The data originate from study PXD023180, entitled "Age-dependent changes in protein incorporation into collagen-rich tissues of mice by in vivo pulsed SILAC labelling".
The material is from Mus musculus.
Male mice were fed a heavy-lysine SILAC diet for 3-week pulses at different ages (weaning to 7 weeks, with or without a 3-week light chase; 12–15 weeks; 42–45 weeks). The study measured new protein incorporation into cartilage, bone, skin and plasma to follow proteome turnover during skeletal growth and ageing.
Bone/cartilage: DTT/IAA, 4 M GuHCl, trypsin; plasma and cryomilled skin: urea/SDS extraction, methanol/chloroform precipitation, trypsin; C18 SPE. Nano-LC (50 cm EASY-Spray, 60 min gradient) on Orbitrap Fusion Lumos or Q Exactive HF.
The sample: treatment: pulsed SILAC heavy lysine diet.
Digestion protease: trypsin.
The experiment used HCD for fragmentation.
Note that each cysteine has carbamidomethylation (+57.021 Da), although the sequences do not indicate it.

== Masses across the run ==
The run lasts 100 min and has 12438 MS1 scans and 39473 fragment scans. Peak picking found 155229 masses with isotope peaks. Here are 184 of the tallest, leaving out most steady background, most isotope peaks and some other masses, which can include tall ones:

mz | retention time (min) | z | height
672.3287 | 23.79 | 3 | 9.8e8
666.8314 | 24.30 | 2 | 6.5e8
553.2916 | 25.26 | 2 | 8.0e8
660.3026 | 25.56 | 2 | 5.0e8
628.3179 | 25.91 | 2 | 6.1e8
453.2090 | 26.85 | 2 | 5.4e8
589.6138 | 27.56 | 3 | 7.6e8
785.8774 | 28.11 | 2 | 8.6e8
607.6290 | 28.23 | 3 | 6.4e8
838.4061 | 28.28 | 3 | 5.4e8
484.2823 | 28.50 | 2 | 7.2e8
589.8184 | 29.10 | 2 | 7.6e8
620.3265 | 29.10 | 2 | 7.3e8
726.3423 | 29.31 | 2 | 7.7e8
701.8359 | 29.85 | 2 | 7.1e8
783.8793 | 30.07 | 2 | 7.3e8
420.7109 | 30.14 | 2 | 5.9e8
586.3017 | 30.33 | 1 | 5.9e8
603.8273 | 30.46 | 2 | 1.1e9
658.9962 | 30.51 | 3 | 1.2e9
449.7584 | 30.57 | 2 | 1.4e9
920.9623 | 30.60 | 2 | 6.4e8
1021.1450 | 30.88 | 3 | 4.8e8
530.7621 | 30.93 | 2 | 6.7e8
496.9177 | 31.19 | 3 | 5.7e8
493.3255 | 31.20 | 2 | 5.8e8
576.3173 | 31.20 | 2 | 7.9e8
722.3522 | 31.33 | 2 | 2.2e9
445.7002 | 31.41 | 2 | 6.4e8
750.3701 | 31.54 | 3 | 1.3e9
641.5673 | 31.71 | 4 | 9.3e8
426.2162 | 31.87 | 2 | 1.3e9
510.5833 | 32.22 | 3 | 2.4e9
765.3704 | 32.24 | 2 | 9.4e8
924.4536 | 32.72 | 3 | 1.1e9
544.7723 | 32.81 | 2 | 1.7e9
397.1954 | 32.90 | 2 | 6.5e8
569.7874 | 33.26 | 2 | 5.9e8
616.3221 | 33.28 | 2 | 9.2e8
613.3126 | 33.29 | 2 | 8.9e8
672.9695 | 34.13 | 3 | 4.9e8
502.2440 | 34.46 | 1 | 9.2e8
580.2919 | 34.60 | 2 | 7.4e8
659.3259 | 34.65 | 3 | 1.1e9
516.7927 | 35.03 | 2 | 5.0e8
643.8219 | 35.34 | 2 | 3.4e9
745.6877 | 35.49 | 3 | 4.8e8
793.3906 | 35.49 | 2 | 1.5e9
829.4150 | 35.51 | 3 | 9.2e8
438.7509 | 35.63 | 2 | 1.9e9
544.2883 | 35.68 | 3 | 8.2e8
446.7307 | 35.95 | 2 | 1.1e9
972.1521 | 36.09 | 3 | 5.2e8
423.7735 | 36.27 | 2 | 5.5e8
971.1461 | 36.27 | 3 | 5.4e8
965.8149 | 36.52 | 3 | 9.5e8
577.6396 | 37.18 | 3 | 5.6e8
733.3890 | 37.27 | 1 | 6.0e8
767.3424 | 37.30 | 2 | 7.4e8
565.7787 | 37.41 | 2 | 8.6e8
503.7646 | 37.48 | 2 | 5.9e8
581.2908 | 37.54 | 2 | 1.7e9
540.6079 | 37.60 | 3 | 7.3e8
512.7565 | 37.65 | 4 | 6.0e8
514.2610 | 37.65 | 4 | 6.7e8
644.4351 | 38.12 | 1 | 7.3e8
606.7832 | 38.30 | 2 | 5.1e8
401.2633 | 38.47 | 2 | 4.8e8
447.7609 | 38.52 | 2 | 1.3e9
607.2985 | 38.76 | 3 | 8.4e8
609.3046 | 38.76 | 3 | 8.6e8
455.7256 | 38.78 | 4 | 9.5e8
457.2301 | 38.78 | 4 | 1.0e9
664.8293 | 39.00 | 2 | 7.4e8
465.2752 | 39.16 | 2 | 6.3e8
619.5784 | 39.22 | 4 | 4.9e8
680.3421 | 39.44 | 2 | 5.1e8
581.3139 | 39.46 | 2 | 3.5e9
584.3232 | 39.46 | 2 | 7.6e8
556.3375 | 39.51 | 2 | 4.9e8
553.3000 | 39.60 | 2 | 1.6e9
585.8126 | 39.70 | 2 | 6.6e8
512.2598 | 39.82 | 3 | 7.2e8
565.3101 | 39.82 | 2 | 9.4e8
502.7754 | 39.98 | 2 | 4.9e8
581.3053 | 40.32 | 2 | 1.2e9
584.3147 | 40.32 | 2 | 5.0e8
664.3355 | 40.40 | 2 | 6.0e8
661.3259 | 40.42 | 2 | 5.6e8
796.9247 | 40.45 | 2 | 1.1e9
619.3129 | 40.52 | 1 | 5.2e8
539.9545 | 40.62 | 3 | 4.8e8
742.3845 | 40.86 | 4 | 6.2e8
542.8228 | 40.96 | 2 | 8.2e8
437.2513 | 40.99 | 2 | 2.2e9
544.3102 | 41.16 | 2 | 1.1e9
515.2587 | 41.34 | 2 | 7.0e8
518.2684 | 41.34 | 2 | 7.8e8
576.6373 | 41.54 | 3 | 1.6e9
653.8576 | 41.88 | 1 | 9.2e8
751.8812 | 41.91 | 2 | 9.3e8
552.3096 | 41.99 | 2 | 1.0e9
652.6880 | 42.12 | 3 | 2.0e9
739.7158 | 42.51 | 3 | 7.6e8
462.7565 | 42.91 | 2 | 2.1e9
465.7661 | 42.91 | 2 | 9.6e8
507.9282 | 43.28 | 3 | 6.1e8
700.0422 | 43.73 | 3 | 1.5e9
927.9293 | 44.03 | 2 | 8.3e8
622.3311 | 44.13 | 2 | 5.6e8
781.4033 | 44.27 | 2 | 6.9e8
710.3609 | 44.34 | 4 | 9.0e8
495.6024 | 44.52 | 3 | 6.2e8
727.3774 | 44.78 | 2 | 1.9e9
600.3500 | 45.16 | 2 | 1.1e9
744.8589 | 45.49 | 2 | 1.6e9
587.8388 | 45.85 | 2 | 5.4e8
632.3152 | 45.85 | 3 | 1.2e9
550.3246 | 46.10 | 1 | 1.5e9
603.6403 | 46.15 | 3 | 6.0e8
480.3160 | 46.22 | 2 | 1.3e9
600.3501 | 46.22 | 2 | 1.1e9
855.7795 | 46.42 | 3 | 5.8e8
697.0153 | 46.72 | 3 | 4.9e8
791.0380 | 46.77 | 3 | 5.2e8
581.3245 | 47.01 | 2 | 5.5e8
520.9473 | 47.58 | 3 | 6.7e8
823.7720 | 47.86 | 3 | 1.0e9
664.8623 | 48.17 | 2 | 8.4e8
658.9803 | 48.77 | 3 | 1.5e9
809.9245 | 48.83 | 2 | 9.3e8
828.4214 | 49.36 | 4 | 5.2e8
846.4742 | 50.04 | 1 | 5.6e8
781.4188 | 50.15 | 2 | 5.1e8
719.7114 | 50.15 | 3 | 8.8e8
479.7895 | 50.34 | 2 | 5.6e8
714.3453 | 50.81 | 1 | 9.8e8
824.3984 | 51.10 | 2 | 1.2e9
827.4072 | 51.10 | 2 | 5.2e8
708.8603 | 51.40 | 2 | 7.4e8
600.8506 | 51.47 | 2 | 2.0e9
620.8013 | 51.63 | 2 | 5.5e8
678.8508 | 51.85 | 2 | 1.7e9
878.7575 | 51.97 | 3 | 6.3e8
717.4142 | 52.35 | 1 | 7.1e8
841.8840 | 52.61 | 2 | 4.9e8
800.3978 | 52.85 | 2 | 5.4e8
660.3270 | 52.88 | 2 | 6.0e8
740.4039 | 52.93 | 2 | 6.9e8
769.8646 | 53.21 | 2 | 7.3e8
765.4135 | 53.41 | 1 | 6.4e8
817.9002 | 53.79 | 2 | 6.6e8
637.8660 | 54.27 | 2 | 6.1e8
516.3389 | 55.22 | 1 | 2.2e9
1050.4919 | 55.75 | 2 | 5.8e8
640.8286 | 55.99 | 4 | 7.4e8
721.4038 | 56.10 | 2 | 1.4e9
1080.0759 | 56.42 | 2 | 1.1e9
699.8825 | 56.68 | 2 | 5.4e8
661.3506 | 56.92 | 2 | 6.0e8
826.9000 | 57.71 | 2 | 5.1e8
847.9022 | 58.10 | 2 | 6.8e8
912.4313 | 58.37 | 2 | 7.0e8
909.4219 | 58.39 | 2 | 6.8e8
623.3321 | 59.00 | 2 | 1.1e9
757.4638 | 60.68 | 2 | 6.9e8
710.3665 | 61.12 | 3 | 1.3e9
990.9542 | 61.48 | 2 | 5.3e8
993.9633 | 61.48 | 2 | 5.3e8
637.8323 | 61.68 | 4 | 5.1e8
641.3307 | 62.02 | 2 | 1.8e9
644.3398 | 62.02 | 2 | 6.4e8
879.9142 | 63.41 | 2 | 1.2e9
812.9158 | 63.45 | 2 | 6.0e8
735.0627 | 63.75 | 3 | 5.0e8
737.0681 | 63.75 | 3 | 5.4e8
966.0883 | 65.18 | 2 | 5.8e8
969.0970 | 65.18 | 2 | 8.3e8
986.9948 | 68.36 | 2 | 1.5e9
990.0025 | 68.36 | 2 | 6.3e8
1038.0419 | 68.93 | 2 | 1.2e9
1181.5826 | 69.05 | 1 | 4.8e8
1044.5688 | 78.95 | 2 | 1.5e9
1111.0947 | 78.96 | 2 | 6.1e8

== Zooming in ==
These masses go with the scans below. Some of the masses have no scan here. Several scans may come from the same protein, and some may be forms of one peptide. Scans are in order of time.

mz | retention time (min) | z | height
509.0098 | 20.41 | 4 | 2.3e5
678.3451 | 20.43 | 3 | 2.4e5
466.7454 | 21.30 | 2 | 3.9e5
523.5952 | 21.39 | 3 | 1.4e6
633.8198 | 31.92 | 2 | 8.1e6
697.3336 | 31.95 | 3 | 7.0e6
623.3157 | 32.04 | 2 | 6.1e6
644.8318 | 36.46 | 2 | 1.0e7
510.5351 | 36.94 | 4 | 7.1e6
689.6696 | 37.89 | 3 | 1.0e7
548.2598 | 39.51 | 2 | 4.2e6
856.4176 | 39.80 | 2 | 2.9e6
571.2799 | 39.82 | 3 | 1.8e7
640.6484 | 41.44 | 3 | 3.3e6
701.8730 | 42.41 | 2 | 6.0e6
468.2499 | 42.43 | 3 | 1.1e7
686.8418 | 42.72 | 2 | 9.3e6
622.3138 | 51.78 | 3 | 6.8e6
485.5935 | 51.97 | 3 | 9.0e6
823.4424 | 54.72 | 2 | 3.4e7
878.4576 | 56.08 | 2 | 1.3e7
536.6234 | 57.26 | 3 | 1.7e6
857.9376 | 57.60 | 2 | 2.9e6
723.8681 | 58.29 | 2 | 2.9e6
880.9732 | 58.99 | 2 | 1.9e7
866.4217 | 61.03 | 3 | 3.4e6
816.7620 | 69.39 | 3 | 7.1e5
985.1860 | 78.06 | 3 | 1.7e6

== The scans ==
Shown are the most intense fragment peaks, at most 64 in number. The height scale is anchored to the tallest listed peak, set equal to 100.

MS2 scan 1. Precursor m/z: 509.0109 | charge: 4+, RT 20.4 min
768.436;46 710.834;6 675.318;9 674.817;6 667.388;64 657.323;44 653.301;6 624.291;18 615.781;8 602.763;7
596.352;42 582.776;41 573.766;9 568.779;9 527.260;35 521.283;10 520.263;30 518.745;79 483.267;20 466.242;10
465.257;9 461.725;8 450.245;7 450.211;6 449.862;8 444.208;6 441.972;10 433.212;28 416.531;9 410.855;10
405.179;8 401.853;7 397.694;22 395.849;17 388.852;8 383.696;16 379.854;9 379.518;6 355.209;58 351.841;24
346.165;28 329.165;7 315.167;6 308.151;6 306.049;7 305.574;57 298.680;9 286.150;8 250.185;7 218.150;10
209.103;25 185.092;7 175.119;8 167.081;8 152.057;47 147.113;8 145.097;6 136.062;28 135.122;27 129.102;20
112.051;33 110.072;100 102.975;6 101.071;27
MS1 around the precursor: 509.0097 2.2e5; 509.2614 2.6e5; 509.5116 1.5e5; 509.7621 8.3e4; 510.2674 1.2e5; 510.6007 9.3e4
Peptide call: ERPHHHAGNQTTALQHAK
Match probability: 0.99
Source protein: Nebulin (Neb, A0A571BF58)
Fragment ions:
147.113 → y1
218.150 → y2
355.209 → y3
483.267 → y4
596.352 → y5
298.680 → y5²⁺
667.388 → y6
768.436 → y7
286.150 → b2
520.263 → b4
657.323 → b5
329.165 → b5²⁺
397.694 → b6²⁺
433.212 → b7²⁺
461.725 → b8²⁺
308.151 → b8³⁺
518.745 → b9²⁺
346.165 → b9³⁺
582.776 → b10²⁺
388.852 → b10³⁺
129.102 → y1-H2O
465.257 → y4-H2O
466.242 → y4-NH3
573.766 → b10-H2O²⁺
624.291 → b11-H2O²⁺
674.817 → b12-H2O²⁺
710.834 → b13-NH3²⁺
209.103 → int(HA)
450.245 → int(ALQH)
101.071 → immonium Q
110.072 → immonium H
675.318 → b12-H2O²⁺ M+1

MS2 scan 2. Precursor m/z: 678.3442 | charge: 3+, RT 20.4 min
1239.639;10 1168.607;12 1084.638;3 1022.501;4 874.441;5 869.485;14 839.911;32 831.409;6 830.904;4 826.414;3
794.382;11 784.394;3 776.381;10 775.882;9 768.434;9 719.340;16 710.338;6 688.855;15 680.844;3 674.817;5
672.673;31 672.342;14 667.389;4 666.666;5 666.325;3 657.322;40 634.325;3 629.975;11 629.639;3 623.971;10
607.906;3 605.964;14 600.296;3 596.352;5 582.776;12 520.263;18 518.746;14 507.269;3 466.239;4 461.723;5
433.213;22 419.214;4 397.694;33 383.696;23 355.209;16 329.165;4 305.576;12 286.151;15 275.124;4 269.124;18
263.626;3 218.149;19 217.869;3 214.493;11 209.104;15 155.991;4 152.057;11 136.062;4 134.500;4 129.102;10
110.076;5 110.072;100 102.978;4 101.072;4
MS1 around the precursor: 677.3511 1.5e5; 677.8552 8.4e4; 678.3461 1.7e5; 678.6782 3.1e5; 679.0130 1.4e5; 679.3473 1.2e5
Same neutral mass as scan 1, in a different charge state and at about the same time. Recurring here: scan 1's b8²⁺, b9²⁺, b10²⁺, y2, y3, y5, y6 and y7.
Peptide call: ERPHHHAGNQTTALQHAK
Match probability: 0.99
Source protein: Nebulin (Neb, A0A571BF58)
Fragment ions:
218.149 → y2
355.209 → y3
596.352 → y5
667.389 → y6
768.434 → y7
869.485 → y8
1168.607 → y11
1239.639 → y12
688.855 → y13²⁺
874.441 → y16²⁺
286.151 → b2
520.263 → b4
657.322 → b5
329.165 → b5²⁺
794.382 → b6
397.694 → b6²⁺
433.213 → b7²⁺
461.723 → b8²⁺
518.746 → b9²⁺
582.776 → b10²⁺
719.340 → b13²⁺
775.882 → b14²⁺
839.911 → b15²⁺
129.102 → y1-H2O
466.239 → y4-NH3
269.124 → b2-NH3
674.817 → b12-H2O²⁺
710.338 → b13-H2O²⁺
830.904 → b15-H2O²⁺
672.342 → precursor-H2O³⁺
672.673 → precursor-NH3³⁺
209.104 → int(HA)
275.124 → int(HH)
101.072 → immonium Q
110.072 → immonium H
776.381 → b14²⁺ M+1
831.409 → b15-H2O²⁺ M+1

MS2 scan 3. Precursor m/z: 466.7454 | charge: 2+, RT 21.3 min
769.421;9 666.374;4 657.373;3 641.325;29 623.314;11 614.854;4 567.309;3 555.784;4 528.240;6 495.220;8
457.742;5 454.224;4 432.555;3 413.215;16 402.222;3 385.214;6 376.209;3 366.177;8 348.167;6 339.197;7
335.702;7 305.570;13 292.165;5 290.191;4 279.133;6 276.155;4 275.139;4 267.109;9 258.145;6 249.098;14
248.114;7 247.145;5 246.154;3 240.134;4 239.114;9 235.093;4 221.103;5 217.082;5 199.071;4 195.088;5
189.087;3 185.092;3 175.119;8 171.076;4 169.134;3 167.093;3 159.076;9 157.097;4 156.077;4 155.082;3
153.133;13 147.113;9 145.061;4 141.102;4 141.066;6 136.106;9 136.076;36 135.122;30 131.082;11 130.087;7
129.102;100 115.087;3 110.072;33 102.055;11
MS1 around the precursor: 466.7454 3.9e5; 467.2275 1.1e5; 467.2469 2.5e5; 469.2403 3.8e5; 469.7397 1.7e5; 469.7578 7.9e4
Peptide call: YKLDHEK
Match probability: 0.99
Source protein: Nebulin (Neb, A0A571BF58)
Fragment ions:
147.113 → y1
276.155 → y2
413.215 → y3
528.240 → y4
641.325 → y5
769.421 → y6
385.214 → y6²⁺
292.165 → b2
129.102 → y1-H2O
130.087 → y1-NH3
258.145 → y2-H2O
623.314 → y5-H2O
376.209 → y6-H2O²⁺
275.139 → b2-NH3
457.742 → precursor-H2O²⁺
366.177 → int(LDH)
495.220 → int(LDHE)
102.055 → immonium E
110.072 → immonium H
136.076 → immonium Y

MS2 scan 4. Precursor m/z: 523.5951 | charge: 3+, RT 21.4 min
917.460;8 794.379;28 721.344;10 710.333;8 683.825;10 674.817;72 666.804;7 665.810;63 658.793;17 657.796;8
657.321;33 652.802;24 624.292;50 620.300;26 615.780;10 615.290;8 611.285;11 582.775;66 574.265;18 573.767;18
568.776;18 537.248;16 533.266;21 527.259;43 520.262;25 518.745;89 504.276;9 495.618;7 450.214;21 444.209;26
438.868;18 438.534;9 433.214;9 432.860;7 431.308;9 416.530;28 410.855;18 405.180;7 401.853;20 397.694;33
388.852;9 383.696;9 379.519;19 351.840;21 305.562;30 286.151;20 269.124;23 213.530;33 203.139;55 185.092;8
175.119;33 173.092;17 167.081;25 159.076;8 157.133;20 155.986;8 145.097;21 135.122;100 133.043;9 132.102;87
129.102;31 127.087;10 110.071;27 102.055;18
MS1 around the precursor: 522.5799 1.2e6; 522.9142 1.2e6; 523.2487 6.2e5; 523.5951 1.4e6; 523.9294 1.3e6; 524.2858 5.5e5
Relative to scan 2, this peptide measures about 464.25 Da lighter. The peaks in common include scan 2's b2, b4, b5, b6, b6²⁺, b7²⁺, b9²⁺ and b10²⁺. Moved by the same mass: scan 2's y5 to 132.102 (y1 here), y6 to 203.139 (y2 here).
Peptide call: ERPHHHAGNQTTAL
Match probability: 0.99
Source protein: Nebulin (Neb, A0A571BF58)
Fragment ions:
132.102 → y1
203.139 → y2
286.151 → b2
520.262 → b4
657.321 → b5
794.379 → b6
397.694 → b6²⁺
433.214 → b7²⁺
518.745 → b9²⁺
582.775 → b10²⁺
683.825 → b12²⁺
269.124 → b2-NH3
573.767 → b10-H2O²⁺
574.265 → b10-NH3²⁺
624.292 → b11-H2O²⁺
674.817 → b12-H2O²⁺
710.333 → b13-H2O²⁺
102.055 → a1
145.097 → int(TA-CO)
173.092 → int(TA)
110.071 → immonium H

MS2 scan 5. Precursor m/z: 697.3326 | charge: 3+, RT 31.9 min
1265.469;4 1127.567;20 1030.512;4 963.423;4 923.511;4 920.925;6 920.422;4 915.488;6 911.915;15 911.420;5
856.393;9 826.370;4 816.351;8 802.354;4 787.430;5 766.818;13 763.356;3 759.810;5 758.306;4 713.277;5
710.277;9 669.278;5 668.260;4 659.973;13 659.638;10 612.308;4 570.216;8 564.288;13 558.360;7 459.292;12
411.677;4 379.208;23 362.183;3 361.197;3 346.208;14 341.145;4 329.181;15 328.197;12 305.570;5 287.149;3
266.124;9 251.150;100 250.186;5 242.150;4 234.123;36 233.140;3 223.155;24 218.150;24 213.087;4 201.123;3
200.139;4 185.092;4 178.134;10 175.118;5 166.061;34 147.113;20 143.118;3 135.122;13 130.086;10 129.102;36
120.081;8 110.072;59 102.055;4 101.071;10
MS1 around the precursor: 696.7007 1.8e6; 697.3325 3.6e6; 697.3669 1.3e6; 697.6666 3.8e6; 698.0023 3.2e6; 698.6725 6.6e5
Peptide call: LHQWTCHPDQNDVIQAK
Match probability: 0.99
Source protein: Nebulin (Neb, A0A571BF58)
Fragment ions:
147.113 → y1
218.150 → y2
346.208 → y3
459.292 → y4
558.360 → y5
787.430 → y7
915.488 → y8
1030.512 → y9
1127.567 → y10
564.288 → y10²⁺
763.356 → y13²⁺
856.393 → y14²⁺
920.422 → y15²⁺
659.638 → y16³⁺
251.150 → b2
379.208 → b3
826.370 → b6
963.423 → b7
766.818 → b12²⁺
816.351 → b13²⁺
129.102 → y1-H2O
130.086 → y1-NH3
200.139 → y2-H2O
201.123 → y2-NH3
328.197 → y3-H2O
329.181 → y3-NH3
911.420 → y15-H2O²⁺
911.915 → y15-NH3²⁺
233.140 → b2-H2O
361.197 → b3-H2O
362.183 → b3-NH3
758.306 → b12-NH3²⁺
223.155 → a2
185.092 → int(PD-CO)
213.087 → int(PD)
242.150 → int(IQ)
266.124 → int(HQ)
341.145 → int(PDQ)
570.216 → int(PDQND)
101.071 → immonium Q
110.072 → immonium H
659.973 → y16³⁺ M+1
920.925 → y15²⁺ M+1

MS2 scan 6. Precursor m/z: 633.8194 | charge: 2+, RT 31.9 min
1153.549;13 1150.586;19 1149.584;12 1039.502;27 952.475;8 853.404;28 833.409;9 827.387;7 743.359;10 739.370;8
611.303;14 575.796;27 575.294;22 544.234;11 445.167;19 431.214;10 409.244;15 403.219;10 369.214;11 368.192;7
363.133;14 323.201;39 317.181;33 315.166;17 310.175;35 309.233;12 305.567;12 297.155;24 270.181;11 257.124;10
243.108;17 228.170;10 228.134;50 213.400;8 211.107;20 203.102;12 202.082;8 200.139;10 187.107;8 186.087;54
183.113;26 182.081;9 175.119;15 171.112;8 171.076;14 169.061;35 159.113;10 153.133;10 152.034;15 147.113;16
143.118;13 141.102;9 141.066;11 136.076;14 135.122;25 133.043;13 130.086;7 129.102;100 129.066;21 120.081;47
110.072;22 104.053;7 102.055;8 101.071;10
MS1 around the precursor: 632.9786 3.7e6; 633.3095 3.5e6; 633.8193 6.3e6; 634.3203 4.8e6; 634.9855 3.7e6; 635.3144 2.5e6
Peptide call: INSVNQSDVKY
Match probability: 0.99
Source protein: Nebulin (Neb, A0A571BF58)
Fragment ions:
182.081 → y1
310.175 → y2
409.244 → y3
611.303 → y5
853.404 → y7
952.475 → y8
1039.502 → y9
1153.549 → y10
228.134 → b2
315.166 → b3
211.107 → b2-NH3
297.155 → b3-H2O
200.139 → a2
445.167 → int(NQSD)
101.071 → immonium Q
136.076 → immonium Y

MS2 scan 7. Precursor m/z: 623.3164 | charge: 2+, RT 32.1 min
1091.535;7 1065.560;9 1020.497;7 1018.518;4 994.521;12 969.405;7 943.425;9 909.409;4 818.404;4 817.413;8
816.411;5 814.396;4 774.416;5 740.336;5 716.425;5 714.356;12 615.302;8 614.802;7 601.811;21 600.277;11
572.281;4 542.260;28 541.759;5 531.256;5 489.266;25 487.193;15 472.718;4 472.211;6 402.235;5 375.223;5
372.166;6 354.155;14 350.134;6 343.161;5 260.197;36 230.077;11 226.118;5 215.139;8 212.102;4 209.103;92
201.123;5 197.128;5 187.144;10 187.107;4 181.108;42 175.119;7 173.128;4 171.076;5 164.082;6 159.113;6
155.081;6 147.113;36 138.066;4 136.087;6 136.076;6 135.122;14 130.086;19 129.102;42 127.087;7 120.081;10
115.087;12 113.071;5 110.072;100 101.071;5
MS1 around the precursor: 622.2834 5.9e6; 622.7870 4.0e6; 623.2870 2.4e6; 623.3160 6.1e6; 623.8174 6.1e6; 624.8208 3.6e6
Peptide call: HAYDLR[+0.9840]NDIK
Match probability: 0.90
Source protein: Nebulin (Neb, A0A571BF58)
Fragment ions:
147.113 → y1
260.197 → y2
375.223 → y3
489.266 → y4
209.103 → b2
372.166 → b3
487.193 → b4
600.277 → b5
129.102 → y1-H2O
130.086 → y1-NH3
1020.497 → y8-NH3
1091.535 → y9-NH3
354.155 → b3-H2O
740.336 → b6-NH3
969.405 → b8-NH3
181.108 → a2
572.281 → a5
614.802 → precursor-NH3²⁺
230.077 → int(ND)
343.161 → int(NDI)
350.134 → int(AYD)
110.072 → immonium H
136.076 → immonium Y
615.302 → precursor-NH3²⁺ M+1

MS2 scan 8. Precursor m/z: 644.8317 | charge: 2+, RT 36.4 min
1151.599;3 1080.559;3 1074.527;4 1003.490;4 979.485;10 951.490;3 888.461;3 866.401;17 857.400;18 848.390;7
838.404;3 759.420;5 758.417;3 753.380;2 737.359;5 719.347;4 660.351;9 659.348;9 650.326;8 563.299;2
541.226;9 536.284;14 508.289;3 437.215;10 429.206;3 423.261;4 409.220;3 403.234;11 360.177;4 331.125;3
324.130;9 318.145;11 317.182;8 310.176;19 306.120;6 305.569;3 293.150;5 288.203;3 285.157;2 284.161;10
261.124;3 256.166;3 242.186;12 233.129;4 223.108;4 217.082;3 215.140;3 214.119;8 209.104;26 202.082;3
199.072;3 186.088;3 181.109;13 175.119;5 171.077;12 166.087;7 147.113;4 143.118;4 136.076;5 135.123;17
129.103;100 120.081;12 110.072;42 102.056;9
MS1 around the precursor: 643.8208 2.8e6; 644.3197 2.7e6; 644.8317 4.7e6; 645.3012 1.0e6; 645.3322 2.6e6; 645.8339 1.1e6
Peptide call: HADLVNSELKY
Match probability: 0.99
Source protein: Nebulin (Neb, A0A571BF58)
Fragment ions:
310.176 → y2
423.261 → y3
753.380 → y6
1080.559 → y9
1151.599 → y10
209.104 → b2
324.130 → b3
437.215 → b4
536.284 → b5
650.326 → b6
737.359 → b7
866.401 → b8
979.485 → b9
293.150 → y2-NH3
306.120 → b3-H2O
719.347 → b7-H2O
360.177 → b7-H2O²⁺
848.390 → b8-H2O
181.109 → a2
409.220 → a4
508.289 → a5
838.404 → a8
951.490 → a9
331.125 → int(NSE)
102.056 → immonium E
110.072 → immonium H
136.076 → immonium Y

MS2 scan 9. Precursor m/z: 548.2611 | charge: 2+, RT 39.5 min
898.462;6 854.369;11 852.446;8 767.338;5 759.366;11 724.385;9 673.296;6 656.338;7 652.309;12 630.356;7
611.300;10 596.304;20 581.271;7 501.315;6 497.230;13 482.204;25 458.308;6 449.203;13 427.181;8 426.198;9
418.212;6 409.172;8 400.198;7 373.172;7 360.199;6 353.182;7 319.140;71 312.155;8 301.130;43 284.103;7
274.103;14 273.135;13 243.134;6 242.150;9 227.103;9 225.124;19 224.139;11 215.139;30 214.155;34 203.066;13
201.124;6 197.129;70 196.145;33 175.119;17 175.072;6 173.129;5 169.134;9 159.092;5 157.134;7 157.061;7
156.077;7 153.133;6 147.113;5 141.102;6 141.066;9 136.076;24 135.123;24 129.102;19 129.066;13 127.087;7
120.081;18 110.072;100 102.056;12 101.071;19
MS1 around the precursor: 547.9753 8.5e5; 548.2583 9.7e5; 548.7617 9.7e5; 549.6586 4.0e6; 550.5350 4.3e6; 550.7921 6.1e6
Peptide call: QLSDAVYHY
Match probability: 0.99
Source protein: Nebulin (Neb, A0A571BF58)
Fragment ions:
319.140 → y2
482.204 → y3
581.271 → y4
652.309 → y5
767.338 → y6
854.369 → y7
242.150 → b2
301.130 → y2-H2O
224.139 → b2-H2O
225.124 → b2-NH3
312.155 → b3-NH3
426.198 → b4-H2O
427.181 → b4-NH3
497.230 → b5-H2O
596.304 → b6-H2O
759.366 → b7-H2O
101.071 → a1
214.155 → a2
173.129 → int(LS-CO)
175.072 → int(SD-CO)
201.124 → int(LS)
203.066 → int(SD)
274.103 → int(SDA)
373.172 → int(SDAV)
400.198 → int(VYH)
449.203 → int(DAVY)
110.072 → immonium H
136.076 → immonium Y

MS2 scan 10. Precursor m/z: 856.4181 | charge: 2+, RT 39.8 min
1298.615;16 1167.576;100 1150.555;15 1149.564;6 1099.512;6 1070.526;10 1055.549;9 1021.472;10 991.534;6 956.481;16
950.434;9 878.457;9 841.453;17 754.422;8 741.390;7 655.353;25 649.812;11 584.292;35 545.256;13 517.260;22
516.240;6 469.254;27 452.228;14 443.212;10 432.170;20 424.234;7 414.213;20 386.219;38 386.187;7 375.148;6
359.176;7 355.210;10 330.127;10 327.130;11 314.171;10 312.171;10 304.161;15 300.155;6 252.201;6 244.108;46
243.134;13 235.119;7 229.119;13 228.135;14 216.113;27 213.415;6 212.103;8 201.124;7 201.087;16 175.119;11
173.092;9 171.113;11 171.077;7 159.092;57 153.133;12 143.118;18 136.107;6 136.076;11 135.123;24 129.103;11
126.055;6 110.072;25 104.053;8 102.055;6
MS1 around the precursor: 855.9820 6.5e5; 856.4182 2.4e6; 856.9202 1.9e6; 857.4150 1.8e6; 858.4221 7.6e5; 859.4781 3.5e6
Peptide call: GIGWMPNDSVSVNHAK
Match probability: 0.99
Source protein: Nebulin (Neb, A0A571BF58)
Fragment ions:
355.210 → y3
469.254 → y4
655.353 → y6
754.422 → y7
841.453 → y8
956.481 → y9
1070.526 → y10
1167.576 → y11
584.292 → y11²⁺
1298.615 → y12
649.812 → y12²⁺
171.113 → b2
228.135 → b3
414.213 → b4
545.256 → b5
129.103 → y1-H2O
201.124 → y2-NH3
452.228 → y4-NH3
1149.564 → y11-H2O
1150.555 → y11-NH3
143.118 → a2
386.219 → a4
517.260 → a5
212.103 → int(PN)
216.113 → int(GW-CO)
244.108 → int(GW)
327.130 → int(PND)
375.148 → int(GWM)
104.053 → immonium M
110.072 → immonium H
159.092 → immonium W

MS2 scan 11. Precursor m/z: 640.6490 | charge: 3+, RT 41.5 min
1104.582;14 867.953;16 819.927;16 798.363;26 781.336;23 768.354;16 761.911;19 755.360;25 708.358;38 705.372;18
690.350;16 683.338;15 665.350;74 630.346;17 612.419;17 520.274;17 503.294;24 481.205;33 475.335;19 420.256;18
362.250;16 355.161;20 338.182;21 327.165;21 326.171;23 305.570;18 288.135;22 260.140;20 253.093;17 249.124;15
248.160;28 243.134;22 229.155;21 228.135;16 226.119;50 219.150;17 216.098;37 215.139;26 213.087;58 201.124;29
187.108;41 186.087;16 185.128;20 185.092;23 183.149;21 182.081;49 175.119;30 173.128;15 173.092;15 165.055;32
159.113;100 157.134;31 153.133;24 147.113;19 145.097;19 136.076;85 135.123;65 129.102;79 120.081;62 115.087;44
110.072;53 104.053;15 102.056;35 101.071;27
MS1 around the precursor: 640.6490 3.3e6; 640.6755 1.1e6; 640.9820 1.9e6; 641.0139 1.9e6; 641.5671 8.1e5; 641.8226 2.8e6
Peptide call: DKYTTVLETADYDR[+0.9840]TK
Match probability: 0.40
Lower-ranked matches: anything else (prob. 0.60)
Source protein: Nebulin (Neb, A0A571BF58), if the peptide is right
Fragment ions:
147.113 → y1
248.160 → y2
520.274 → y4
683.338 → y5
798.363 → y6
708.358 → b6
129.102 → y1-H2O
781.336 → y6-NH3
226.119 → b2-H2O
690.350 → b6-H2O
102.056 → immonium E
136.076 → immonium Y

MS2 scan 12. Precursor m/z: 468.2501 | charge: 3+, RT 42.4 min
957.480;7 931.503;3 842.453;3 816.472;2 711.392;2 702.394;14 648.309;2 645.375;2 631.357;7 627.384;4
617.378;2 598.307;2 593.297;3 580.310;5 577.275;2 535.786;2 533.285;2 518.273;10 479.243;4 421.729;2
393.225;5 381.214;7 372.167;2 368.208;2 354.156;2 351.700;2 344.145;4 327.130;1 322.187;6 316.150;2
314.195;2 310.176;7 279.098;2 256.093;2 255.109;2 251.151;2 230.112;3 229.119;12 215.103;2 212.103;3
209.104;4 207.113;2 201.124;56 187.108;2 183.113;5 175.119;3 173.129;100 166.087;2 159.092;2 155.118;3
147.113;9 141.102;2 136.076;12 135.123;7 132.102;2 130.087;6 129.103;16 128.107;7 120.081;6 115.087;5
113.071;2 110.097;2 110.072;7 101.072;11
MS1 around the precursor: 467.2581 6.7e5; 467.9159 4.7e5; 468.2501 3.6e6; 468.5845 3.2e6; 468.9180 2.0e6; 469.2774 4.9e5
Peptide call: TVDLDR[+0.9840]ALHAYK
Match probability: 0.90
Source protein: Nebulin (Neb, A0A571BF58)
Fragment ions:
147.113 → y1
310.176 → y2
381.214 → y3
518.273 → y4
631.357 → y5
702.394 → y6
351.700 → y6²⁺
201.124 → b2
316.150 → b3
129.103 → y1-H2O
130.087 → y1-NH3
842.453 → y7-NH3
421.729 → y7-NH3²⁺
957.480 → y8-NH3
479.243 → y8-NH3²⁺
535.786 → y9-NH3²⁺
593.297 → y10-NH3²⁺
183.113 → b2-H2O
173.129 → a2
187.108 → int(VD-CO)
209.104 → int(HA)
215.103 → int(VD)
229.119 → int(DL)
251.151 → int(LH)
322.187 → int(ALH)
344.145 → int(DLD)
372.167 → int(HAY)
393.225 → int(ALHA)
110.072 → immonium H
136.076 → immonium Y

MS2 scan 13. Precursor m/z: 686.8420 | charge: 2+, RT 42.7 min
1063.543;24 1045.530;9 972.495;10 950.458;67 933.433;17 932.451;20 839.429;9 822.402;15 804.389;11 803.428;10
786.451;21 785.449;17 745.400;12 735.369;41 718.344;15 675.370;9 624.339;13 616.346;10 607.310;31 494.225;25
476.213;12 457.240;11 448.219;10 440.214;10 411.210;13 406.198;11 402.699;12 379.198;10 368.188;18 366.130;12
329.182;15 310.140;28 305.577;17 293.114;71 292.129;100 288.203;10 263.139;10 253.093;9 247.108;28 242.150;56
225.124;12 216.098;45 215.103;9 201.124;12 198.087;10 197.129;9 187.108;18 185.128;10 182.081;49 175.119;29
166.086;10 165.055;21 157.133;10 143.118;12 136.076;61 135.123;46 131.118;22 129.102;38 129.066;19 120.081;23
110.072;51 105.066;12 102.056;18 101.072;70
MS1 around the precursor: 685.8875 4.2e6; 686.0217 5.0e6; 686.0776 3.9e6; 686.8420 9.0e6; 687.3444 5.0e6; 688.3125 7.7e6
Peptide call: KSYDLQSQLQY
Match probability: 0.99
Source protein: Nebulin (Neb, A0A571BF58)
Fragment ions:
182.081 → y1
310.140 → y2
379.198 → b3
494.225 → b4
607.310 → b5
735.369 → b6
368.188 → b6²⁺
822.402 → b7
950.458 → b8
1063.543 → b9
292.129 → y2-H2O
293.114 → y2-NH3
406.198 → y3-NH3
476.213 → b4-H2O
718.344 → b6-NH3
804.389 → b7-H2O
402.699 → b7-H2O²⁺
932.451 → b8-H2O
933.433 → b8-NH3
1045.530 → b9-H2O
329.182 → int(LQS)
366.130 → int(SYD)
457.240 → int(LQSQ)
101.072 → immonium Q
136.076 → immonium Y

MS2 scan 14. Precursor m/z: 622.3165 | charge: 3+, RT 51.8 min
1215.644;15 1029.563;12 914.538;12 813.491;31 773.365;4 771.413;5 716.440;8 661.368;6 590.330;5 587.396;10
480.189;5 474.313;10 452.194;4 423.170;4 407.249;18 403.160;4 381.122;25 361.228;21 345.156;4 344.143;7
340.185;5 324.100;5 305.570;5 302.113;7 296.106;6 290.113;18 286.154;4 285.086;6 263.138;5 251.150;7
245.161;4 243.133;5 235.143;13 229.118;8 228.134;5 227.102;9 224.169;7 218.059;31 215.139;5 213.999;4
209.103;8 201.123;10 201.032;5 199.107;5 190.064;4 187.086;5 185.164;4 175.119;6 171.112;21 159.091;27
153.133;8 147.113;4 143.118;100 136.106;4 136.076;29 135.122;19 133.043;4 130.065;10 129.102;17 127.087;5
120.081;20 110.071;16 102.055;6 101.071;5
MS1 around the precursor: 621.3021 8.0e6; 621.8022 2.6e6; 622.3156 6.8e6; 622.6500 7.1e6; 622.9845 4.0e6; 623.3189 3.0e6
Peptide call: GIGCYVWDTPEILHAK[+6.0201]
Match probability: 0.99
Source protein: Nebulin (Neb, A0A571BF58)
Fragment ions:
153.133 → y1
224.169 → y2
361.228 → y3
474.313 → y4
587.396 → y5
716.440 → y6
813.491 → y7
407.249 → y7²⁺
914.538 → y8
1029.563 → y9
1215.644 → y10
171.112 → b2
228.134 → b3
135.122 → y1-H2O
136.106 → y1-NH3
143.118 → a2
190.064 → int(GC-CO)
199.107 → int(TP)
209.103 → int(HA)
215.139 → int(EI-CO)
218.059 → int(GC)
227.102 → int(PE)
235.143 → int(YV-CO)
243.133 → int(EI)
251.150 → int(LH)
263.138 → int(YV)
286.154 → int(VW)
296.106 → int(CY-CO)
302.113 → int(WD)
324.100 → int(CY)
340.185 → int(PEI)
381.122 → int(GCY)
403.160 → int(WDT)
423.170 → int(CYV)
480.189 → int(GCYV)
590.330 → int(PEILH)
661.368 → int(PEILHA)
102.055 → immonium E
110.071 → immonium H
133.043 → immonium C(cam)
136.076 → immonium Y
159.091 → immonium W

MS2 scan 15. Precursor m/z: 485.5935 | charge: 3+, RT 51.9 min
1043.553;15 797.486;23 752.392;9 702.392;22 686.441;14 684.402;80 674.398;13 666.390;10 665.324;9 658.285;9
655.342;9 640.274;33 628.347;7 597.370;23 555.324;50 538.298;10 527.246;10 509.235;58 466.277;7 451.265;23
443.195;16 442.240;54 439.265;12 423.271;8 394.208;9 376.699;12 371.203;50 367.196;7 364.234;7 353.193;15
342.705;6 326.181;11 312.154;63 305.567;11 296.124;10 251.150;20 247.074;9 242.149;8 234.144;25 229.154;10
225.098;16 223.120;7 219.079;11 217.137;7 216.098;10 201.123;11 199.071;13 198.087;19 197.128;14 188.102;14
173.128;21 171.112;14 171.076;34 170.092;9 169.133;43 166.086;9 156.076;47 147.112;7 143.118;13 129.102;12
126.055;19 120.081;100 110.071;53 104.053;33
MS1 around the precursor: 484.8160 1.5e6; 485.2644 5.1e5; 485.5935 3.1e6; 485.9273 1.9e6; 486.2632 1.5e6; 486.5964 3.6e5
Peptide call: QSPVDMLSILHSK
Match probability: 0.99
Source protein: Nebulin (Neb, A0A571BF58)
Fragment ions:
147.112 → y1
234.144 → y2
371.203 → y3
597.370 → y5
684.402 → y6
342.705 → y6²⁺
797.486 → y7
1043.553 → y9
216.098 → b2
527.246 → b5
658.285 → b6
129.102 → y1-H2O
353.193 → y3-H2O
466.277 → y4-H2O
666.390 → y6-H2O
655.342 → y12-NH3²⁺
198.087 → b2-H2O
199.071 → b2-NH3
296.124 → b3-NH3
394.208 → b4-H2O
509.235 → b5-H2O
640.274 → b6-H2O
188.102 → a2
169.133 → int(PV-CO)
173.128 → int(LS-CO)
197.128 → int(PV)
201.123 → int(LS)
219.079 → int(DM-CO)
225.098 → int(HS)
247.074 → int(DM)
251.150 → int(LH)
312.154 → int(PVD)
364.234 → int(ILH)
443.195 → int(PVDM)
451.265 → int(SILH)
104.053 → immonium M
110.071 → immonium H

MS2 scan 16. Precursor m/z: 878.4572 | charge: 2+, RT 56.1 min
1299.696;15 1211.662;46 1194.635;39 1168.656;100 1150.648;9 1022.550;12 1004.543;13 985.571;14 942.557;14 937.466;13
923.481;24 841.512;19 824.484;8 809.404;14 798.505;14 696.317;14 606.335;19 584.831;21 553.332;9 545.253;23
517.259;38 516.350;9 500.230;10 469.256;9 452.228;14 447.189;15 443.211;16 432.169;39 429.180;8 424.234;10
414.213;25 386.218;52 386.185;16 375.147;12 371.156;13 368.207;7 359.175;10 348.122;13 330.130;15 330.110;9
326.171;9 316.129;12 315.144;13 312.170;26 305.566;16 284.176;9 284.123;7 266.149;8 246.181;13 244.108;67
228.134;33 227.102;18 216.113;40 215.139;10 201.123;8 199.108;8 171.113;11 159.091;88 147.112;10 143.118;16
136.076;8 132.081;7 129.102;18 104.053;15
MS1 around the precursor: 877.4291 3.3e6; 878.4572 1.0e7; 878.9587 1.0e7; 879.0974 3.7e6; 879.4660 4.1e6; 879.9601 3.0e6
Peptide call: GIGWMPEGSPEVLR[+0.9840]VK
Match probability: 0.85
Lower-ranked matches: anything else (prob. 0.15)
Source protein: Nebulin (Neb, A0A571BF58)
Fragment ions:
147.112 → y1
246.181 → y2
516.350 → y4
841.512 → y7
985.571 → y9
1211.662 → y11
606.335 → y11²⁺
171.113 → b2
228.134 → b3
414.213 → b4
545.253 → b5
129.102 → y1-H2O
824.484 → y7-NH3
1194.635 → y11-NH3
143.118 → a2
386.218 → a4
517.259 → a5
284.123 → int(PEG)
326.171 → int(PEV)
371.156 → int(PEGS)
375.147 → int(GWM)
104.053 → immonium M
159.091 → immonium W

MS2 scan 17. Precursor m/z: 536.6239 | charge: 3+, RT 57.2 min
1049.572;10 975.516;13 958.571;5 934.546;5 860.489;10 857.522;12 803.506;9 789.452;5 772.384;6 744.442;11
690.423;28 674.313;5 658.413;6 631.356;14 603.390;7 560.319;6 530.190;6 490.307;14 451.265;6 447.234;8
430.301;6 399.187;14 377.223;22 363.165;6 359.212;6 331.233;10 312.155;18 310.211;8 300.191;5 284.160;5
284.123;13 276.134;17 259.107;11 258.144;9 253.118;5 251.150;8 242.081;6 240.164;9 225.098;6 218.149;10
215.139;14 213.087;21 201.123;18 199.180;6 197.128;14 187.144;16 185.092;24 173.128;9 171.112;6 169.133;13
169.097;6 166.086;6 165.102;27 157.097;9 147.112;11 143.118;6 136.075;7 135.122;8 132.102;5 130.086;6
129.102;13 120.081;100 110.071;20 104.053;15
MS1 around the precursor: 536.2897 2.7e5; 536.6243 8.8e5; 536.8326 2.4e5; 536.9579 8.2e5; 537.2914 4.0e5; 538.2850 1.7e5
Peptide call: FQSPVDMLSILHSK[+6.0201]
Match probability: 0.99
Source protein: Nebulin (Neb, A0A571BF58)
Fragment ions:
240.164 → y2
377.223 → y3
490.307 → y4
603.390 → y5
690.423 → y6
803.506 → y7
934.546 → y8
1049.572 → y9
276.134 → b2
363.165 → b3
674.313 → b6
135.122 → y1-H2O
359.212 → y3-H2O
259.107 → b2-NH3
284.160 → int(SPV)
312.155 → int(PVD)
399.187 → int(SPVD)
451.265 → int(SILH)
104.053 → immonium M
110.071 → immonium H
120.081 → immonium F

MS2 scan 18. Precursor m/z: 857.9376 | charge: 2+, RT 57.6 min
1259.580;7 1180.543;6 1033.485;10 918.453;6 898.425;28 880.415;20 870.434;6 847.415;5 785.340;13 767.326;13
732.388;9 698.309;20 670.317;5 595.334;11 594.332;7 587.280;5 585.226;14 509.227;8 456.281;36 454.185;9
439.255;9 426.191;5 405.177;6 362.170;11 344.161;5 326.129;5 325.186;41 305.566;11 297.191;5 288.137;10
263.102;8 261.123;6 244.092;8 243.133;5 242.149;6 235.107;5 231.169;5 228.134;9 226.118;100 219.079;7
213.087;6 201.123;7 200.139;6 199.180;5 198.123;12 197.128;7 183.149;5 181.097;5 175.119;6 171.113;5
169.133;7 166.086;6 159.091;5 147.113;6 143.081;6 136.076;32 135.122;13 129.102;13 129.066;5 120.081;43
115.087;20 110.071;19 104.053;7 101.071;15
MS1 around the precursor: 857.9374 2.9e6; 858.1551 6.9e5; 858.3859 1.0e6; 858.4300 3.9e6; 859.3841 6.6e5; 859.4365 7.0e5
Peptide call: MQGHMISLPYTPQVL
Match probability: 0.99
Source protein: Nebulin (Neb, A0A571BF58)
Fragment ions:
231.169 → y2
456.281 → y4
454.185 → b4
585.226 → b5
698.309 → b6
785.340 → b7
898.425 → b8
1259.580 → b11
439.255 → y4-NH3
767.326 → b7-H2O
880.415 → b8-H2O
670.317 → b12-NH3²⁺
426.191 → a4
870.434 → a8
325.186 → int(PQV)
326.129 → int(GHM)
344.161 → int(PYT-H2O)
362.170 → int(PYT)
587.280 → int(PYTPQ)
101.071 → immonium Q
104.053 → immonium M
110.071 → immonium H
136.076 → immonium Y

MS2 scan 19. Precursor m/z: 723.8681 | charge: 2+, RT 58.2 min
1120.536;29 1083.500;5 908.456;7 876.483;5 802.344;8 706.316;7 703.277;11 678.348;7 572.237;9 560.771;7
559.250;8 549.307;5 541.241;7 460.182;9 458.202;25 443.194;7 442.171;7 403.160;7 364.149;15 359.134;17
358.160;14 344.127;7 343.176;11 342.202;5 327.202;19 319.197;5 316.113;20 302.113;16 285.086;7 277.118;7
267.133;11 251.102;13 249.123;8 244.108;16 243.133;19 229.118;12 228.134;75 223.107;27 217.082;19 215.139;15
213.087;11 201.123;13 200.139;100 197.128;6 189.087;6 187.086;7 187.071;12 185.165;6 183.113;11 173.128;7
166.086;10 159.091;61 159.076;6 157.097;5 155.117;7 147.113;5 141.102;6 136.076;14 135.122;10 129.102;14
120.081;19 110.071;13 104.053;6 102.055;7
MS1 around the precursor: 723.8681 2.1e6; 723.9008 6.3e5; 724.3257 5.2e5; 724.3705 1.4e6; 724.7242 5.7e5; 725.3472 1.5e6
Peptide call: NIVPDMVEMVTAK
Match probability: 0.99
Source protein: Nebulin (Neb, A0A571BF58)
Fragment ions:
147.113 → y1
319.197 → y3
549.307 → y5
678.348 → y6
908.456 → y8
1120.536 → y10
560.771 → y10²⁺
228.134 → b2
327.202 → b3
129.102 → y1-H2O
201.123 → y2-NH3
200.139 → a2
344.127 → int(PDM)
443.194 → int(VPDM)
572.237 → int(PDMVE)
703.277 → int(PDMVEM)
102.055 → immonium E
104.053 → immonium M

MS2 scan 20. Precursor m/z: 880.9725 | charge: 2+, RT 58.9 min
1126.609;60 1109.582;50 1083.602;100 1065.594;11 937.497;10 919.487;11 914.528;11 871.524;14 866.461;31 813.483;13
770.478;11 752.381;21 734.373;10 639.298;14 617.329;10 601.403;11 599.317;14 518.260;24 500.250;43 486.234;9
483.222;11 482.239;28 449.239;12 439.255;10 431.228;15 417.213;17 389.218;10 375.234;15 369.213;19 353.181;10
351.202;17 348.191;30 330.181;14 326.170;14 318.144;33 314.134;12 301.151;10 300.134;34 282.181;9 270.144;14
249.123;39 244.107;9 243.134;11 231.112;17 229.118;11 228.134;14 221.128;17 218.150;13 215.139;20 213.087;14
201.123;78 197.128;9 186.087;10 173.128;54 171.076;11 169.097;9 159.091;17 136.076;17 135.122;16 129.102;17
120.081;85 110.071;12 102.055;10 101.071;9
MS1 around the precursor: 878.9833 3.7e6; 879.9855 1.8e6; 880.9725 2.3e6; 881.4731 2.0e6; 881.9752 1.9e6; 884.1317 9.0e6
Peptide call: SIFTSVPDTPDLLR[+0.9840]AK
Match probability: 0.90
Source protein: Nebulin (Neb, A0A571BF58)
Fragment ions:
218.150 → y2
375.234 → y3
601.403 → y5
813.483 → y7
914.528 → y8
1126.609 → y10
201.123 → b2
348.191 → b3
449.239 → b4
129.102 → y1-H2O
1109.582 → y10-NH3
330.181 → b3-H2O
431.228 → b4-H2O
518.260 → b5-H2O
617.329 → b6-H2O
173.128 → a2
314.134 → int(PDT)
326.170 → int(PDL)
439.255 → int(PDLL)
639.298 → int(PDTPDL)
120.081 → immonium F

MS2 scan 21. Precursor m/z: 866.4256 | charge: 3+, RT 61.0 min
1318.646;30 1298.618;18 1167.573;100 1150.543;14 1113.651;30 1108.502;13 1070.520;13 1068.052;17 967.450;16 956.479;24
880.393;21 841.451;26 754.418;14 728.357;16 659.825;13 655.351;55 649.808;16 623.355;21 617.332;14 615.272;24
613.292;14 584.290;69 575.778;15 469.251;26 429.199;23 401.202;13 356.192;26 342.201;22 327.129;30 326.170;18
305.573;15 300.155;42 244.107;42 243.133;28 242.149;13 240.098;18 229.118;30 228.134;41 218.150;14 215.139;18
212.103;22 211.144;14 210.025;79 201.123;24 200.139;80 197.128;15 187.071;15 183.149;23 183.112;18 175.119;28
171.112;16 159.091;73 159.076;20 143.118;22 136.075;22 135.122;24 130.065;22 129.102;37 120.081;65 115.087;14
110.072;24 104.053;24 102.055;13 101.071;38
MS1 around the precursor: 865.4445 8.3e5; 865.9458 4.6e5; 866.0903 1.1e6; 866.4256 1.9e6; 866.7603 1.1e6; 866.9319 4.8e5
Peptide call: ADLEWLRGIGWMPNDSVSVNHAK picked at isotope +2
Match probability: 0.90
Source protein: Nebulin (Neb, A0A571BF58)
Fragment ions:
218.150 → y2
469.251 → y4
655.351 → y6
754.418 → y7
841.451 → y8
956.479 → y9
1070.520 → y10
1167.573 → y11
584.290 → y11²⁺
1298.618 → y12
649.808 → y12²⁺
187.071 → b2
300.155 → b3
429.199 → b4
615.272 → b5
728.357 → b6
129.102 → y1-H2O
200.139 → y2-H2O
201.123 → y2-NH3
1150.543 → y11-NH3
575.778 → y11-NH3²⁺
159.076 → a2
401.202 → a4
228.134 → int(GIG)
327.129 → int(PND)
102.055 → immonium E
104.053 → immonium M
110.072 → immonium H
159.091 → immonium W

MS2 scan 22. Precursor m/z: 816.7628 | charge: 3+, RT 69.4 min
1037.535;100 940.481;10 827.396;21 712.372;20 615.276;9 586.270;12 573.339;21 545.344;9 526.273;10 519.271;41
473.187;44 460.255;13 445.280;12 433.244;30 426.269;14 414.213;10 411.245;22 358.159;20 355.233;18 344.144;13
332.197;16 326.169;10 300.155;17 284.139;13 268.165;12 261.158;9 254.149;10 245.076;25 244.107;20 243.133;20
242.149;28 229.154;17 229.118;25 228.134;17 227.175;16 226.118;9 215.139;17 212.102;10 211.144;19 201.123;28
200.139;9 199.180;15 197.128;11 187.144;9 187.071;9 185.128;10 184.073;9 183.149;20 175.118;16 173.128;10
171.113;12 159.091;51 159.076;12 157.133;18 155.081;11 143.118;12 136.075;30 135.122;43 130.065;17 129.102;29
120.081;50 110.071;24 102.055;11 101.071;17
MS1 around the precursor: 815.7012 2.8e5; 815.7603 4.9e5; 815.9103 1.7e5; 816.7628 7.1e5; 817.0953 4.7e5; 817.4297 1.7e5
Peptide call: ADLEWLRGIGWIPLDSVDHVR picked at isotope +1
Match probability: 0.99
Source protein: Nebulin (Neb, A0A571BF58)
Fragment ions:
175.118 → y1
411.245 → y3
526.273 → y4
712.372 → y6
827.396 → y7
940.481 → y8
1037.535 → y9
519.271 → y9²⁺
187.071 → b2
300.155 → b3
615.276 → b5
159.076 → a2
228.134 → int(GIG)
326.169 → int(PLD)
358.159 → int(DLE)
414.213 → int(GIGW)
102.055 → immonium E
110.071 → immonium H
159.091 → immonium W

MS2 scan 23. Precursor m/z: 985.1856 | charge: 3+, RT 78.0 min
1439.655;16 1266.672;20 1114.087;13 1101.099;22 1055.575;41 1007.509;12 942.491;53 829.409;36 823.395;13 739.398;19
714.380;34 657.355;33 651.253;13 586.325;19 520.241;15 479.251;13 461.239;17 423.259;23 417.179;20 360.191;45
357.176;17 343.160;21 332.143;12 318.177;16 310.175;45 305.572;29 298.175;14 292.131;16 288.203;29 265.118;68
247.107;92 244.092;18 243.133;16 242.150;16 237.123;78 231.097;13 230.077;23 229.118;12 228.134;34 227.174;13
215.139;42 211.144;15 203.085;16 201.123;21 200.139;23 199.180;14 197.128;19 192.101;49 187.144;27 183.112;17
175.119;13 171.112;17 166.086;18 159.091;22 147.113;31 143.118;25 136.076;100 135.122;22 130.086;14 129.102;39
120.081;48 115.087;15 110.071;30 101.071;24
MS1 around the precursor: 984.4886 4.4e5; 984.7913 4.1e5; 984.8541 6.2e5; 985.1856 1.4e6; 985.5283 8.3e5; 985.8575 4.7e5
Peptide call: YTLTETPLLHTAQEAARILDQYLYK picked at isotope +2
Match probability: 0.45
Lower-ranked matches: YTLTETPLLHTAQ[+0.9840]EAARILDQYLYK picked at isotope +1 (prob. 0.45)
The 1 Da shift has two readings: isotope or deamidation.
Source protein: Nebulin (Neb, A0A571BF58)
Fragment ions under the best match:
147.113 → y1
310.175 → y2
423.259 → y3
586.325 → y4
714.380 → y5
829.409 → y6
942.491 → y7
1055.575 → y8
265.118 → b2
479.251 → b4
129.102 → y1-H2O
130.086 → y1-NH3
247.107 → b2-H2O
360.191 → b3-H2O
461.239 → b4-H2O
237.123 → a2
187.144 → int(TL-CO)
197.128 → int(TL-H2O)
199.180 → int(LL-CO)
201.123 → int(LD-CO)
211.144 → int(PL)
215.139 → int(TL)
227.174 → int(LL)
229.118 → int(LD)
231.097 → int(TE)
244.092 → int(DQ)
292.131 → int(QY)
332.143 → int(TET)
357.176 → int(LDQ)
520.241 → int(LDQY)
101.071 → immonium Q
110.071 → immonium H
136.076 → immonium Y

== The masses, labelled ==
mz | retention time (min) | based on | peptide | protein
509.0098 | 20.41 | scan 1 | ERPHHHAGNQTTALQHAK | Neb
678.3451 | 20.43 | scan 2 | ERPHHHAGNQTTALQHAK | Neb
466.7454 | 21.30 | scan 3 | YKLDHEK | Neb
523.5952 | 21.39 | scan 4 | ERPHHHAGNQTTAL | Neb
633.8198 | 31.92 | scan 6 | INSVNQSDVKY | Neb
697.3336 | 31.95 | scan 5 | LHQWTCHPDQNDVIQAK | Neb
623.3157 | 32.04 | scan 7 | HAYDLR[+0.9840]NDIK | Neb
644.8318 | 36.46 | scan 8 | HADLVNSELKY | Neb
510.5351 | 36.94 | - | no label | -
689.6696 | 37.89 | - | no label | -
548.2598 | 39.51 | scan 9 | QLSDAVYHY | Neb
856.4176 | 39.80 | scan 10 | GIGWMPNDSVSVNHAK | Neb
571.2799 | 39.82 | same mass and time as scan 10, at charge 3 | GIGWMPNDSVSVNHAK | Neb
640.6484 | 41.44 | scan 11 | DKYTTVLETADYDR[+0.9840]TK (only a guess) | Neb, if the peptide is right
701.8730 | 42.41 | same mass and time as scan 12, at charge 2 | TVDLDR[+0.9840]ALHAYK | Neb
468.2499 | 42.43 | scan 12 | TVDLDR[+0.9840]ALHAYK | Neb
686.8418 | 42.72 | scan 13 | KSYDLQSQLQY | Neb
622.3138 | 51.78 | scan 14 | GIGCYVWDTPEILHAK[+6.0201] | Neb
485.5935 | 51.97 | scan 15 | QSPVDMLSILHSK | Neb
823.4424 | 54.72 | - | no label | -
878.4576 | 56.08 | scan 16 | GIGWMPEGSPEVLR[+0.9840]VK | Neb
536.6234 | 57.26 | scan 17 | FQSPVDMLSILHSK[+6.0201] | Neb
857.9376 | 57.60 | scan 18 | MQGHMISLPYTPQVL | Neb
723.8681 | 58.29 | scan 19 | NIVPDMVEMVTAK | Neb
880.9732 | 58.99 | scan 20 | SIFTSVPDTPDLLR[+0.9840]AK | Neb
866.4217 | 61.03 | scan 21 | ADLEWLRGIGWMPNDSVSVNHAK picked at isotope +2 | Neb
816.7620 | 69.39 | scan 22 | ADLEWLRGIGWIPLDSVDHVR picked at isotope +1 | Neb
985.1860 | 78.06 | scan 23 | YTLTETPLLHTAQEAARILDQYLYK picked at isotope +2 (uncertain) | Neb

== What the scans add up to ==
- Scans 1, 2, 3, 4, 5, 6, 7, 8, 9, 10, 12, 13, 14, 15, 16, 17, 18, 19, 20, 21, 22 and 23: 21 peptides of Nebulin (Neb, A0A571BF58). These scans cover residues 4603-4618, 4732-4738, 4781-4794, 4838-4860, 4915-4939, 5051-5067, 5080-5100, 5138-5148, 5209-5219, 5348-5358, 5514-5526, 5577-5602, 5632-5640, 5656-5667, 5787-5801, 5894-5909 and 5927-5944 of its 7523 residues. Scan 11 may belong here too.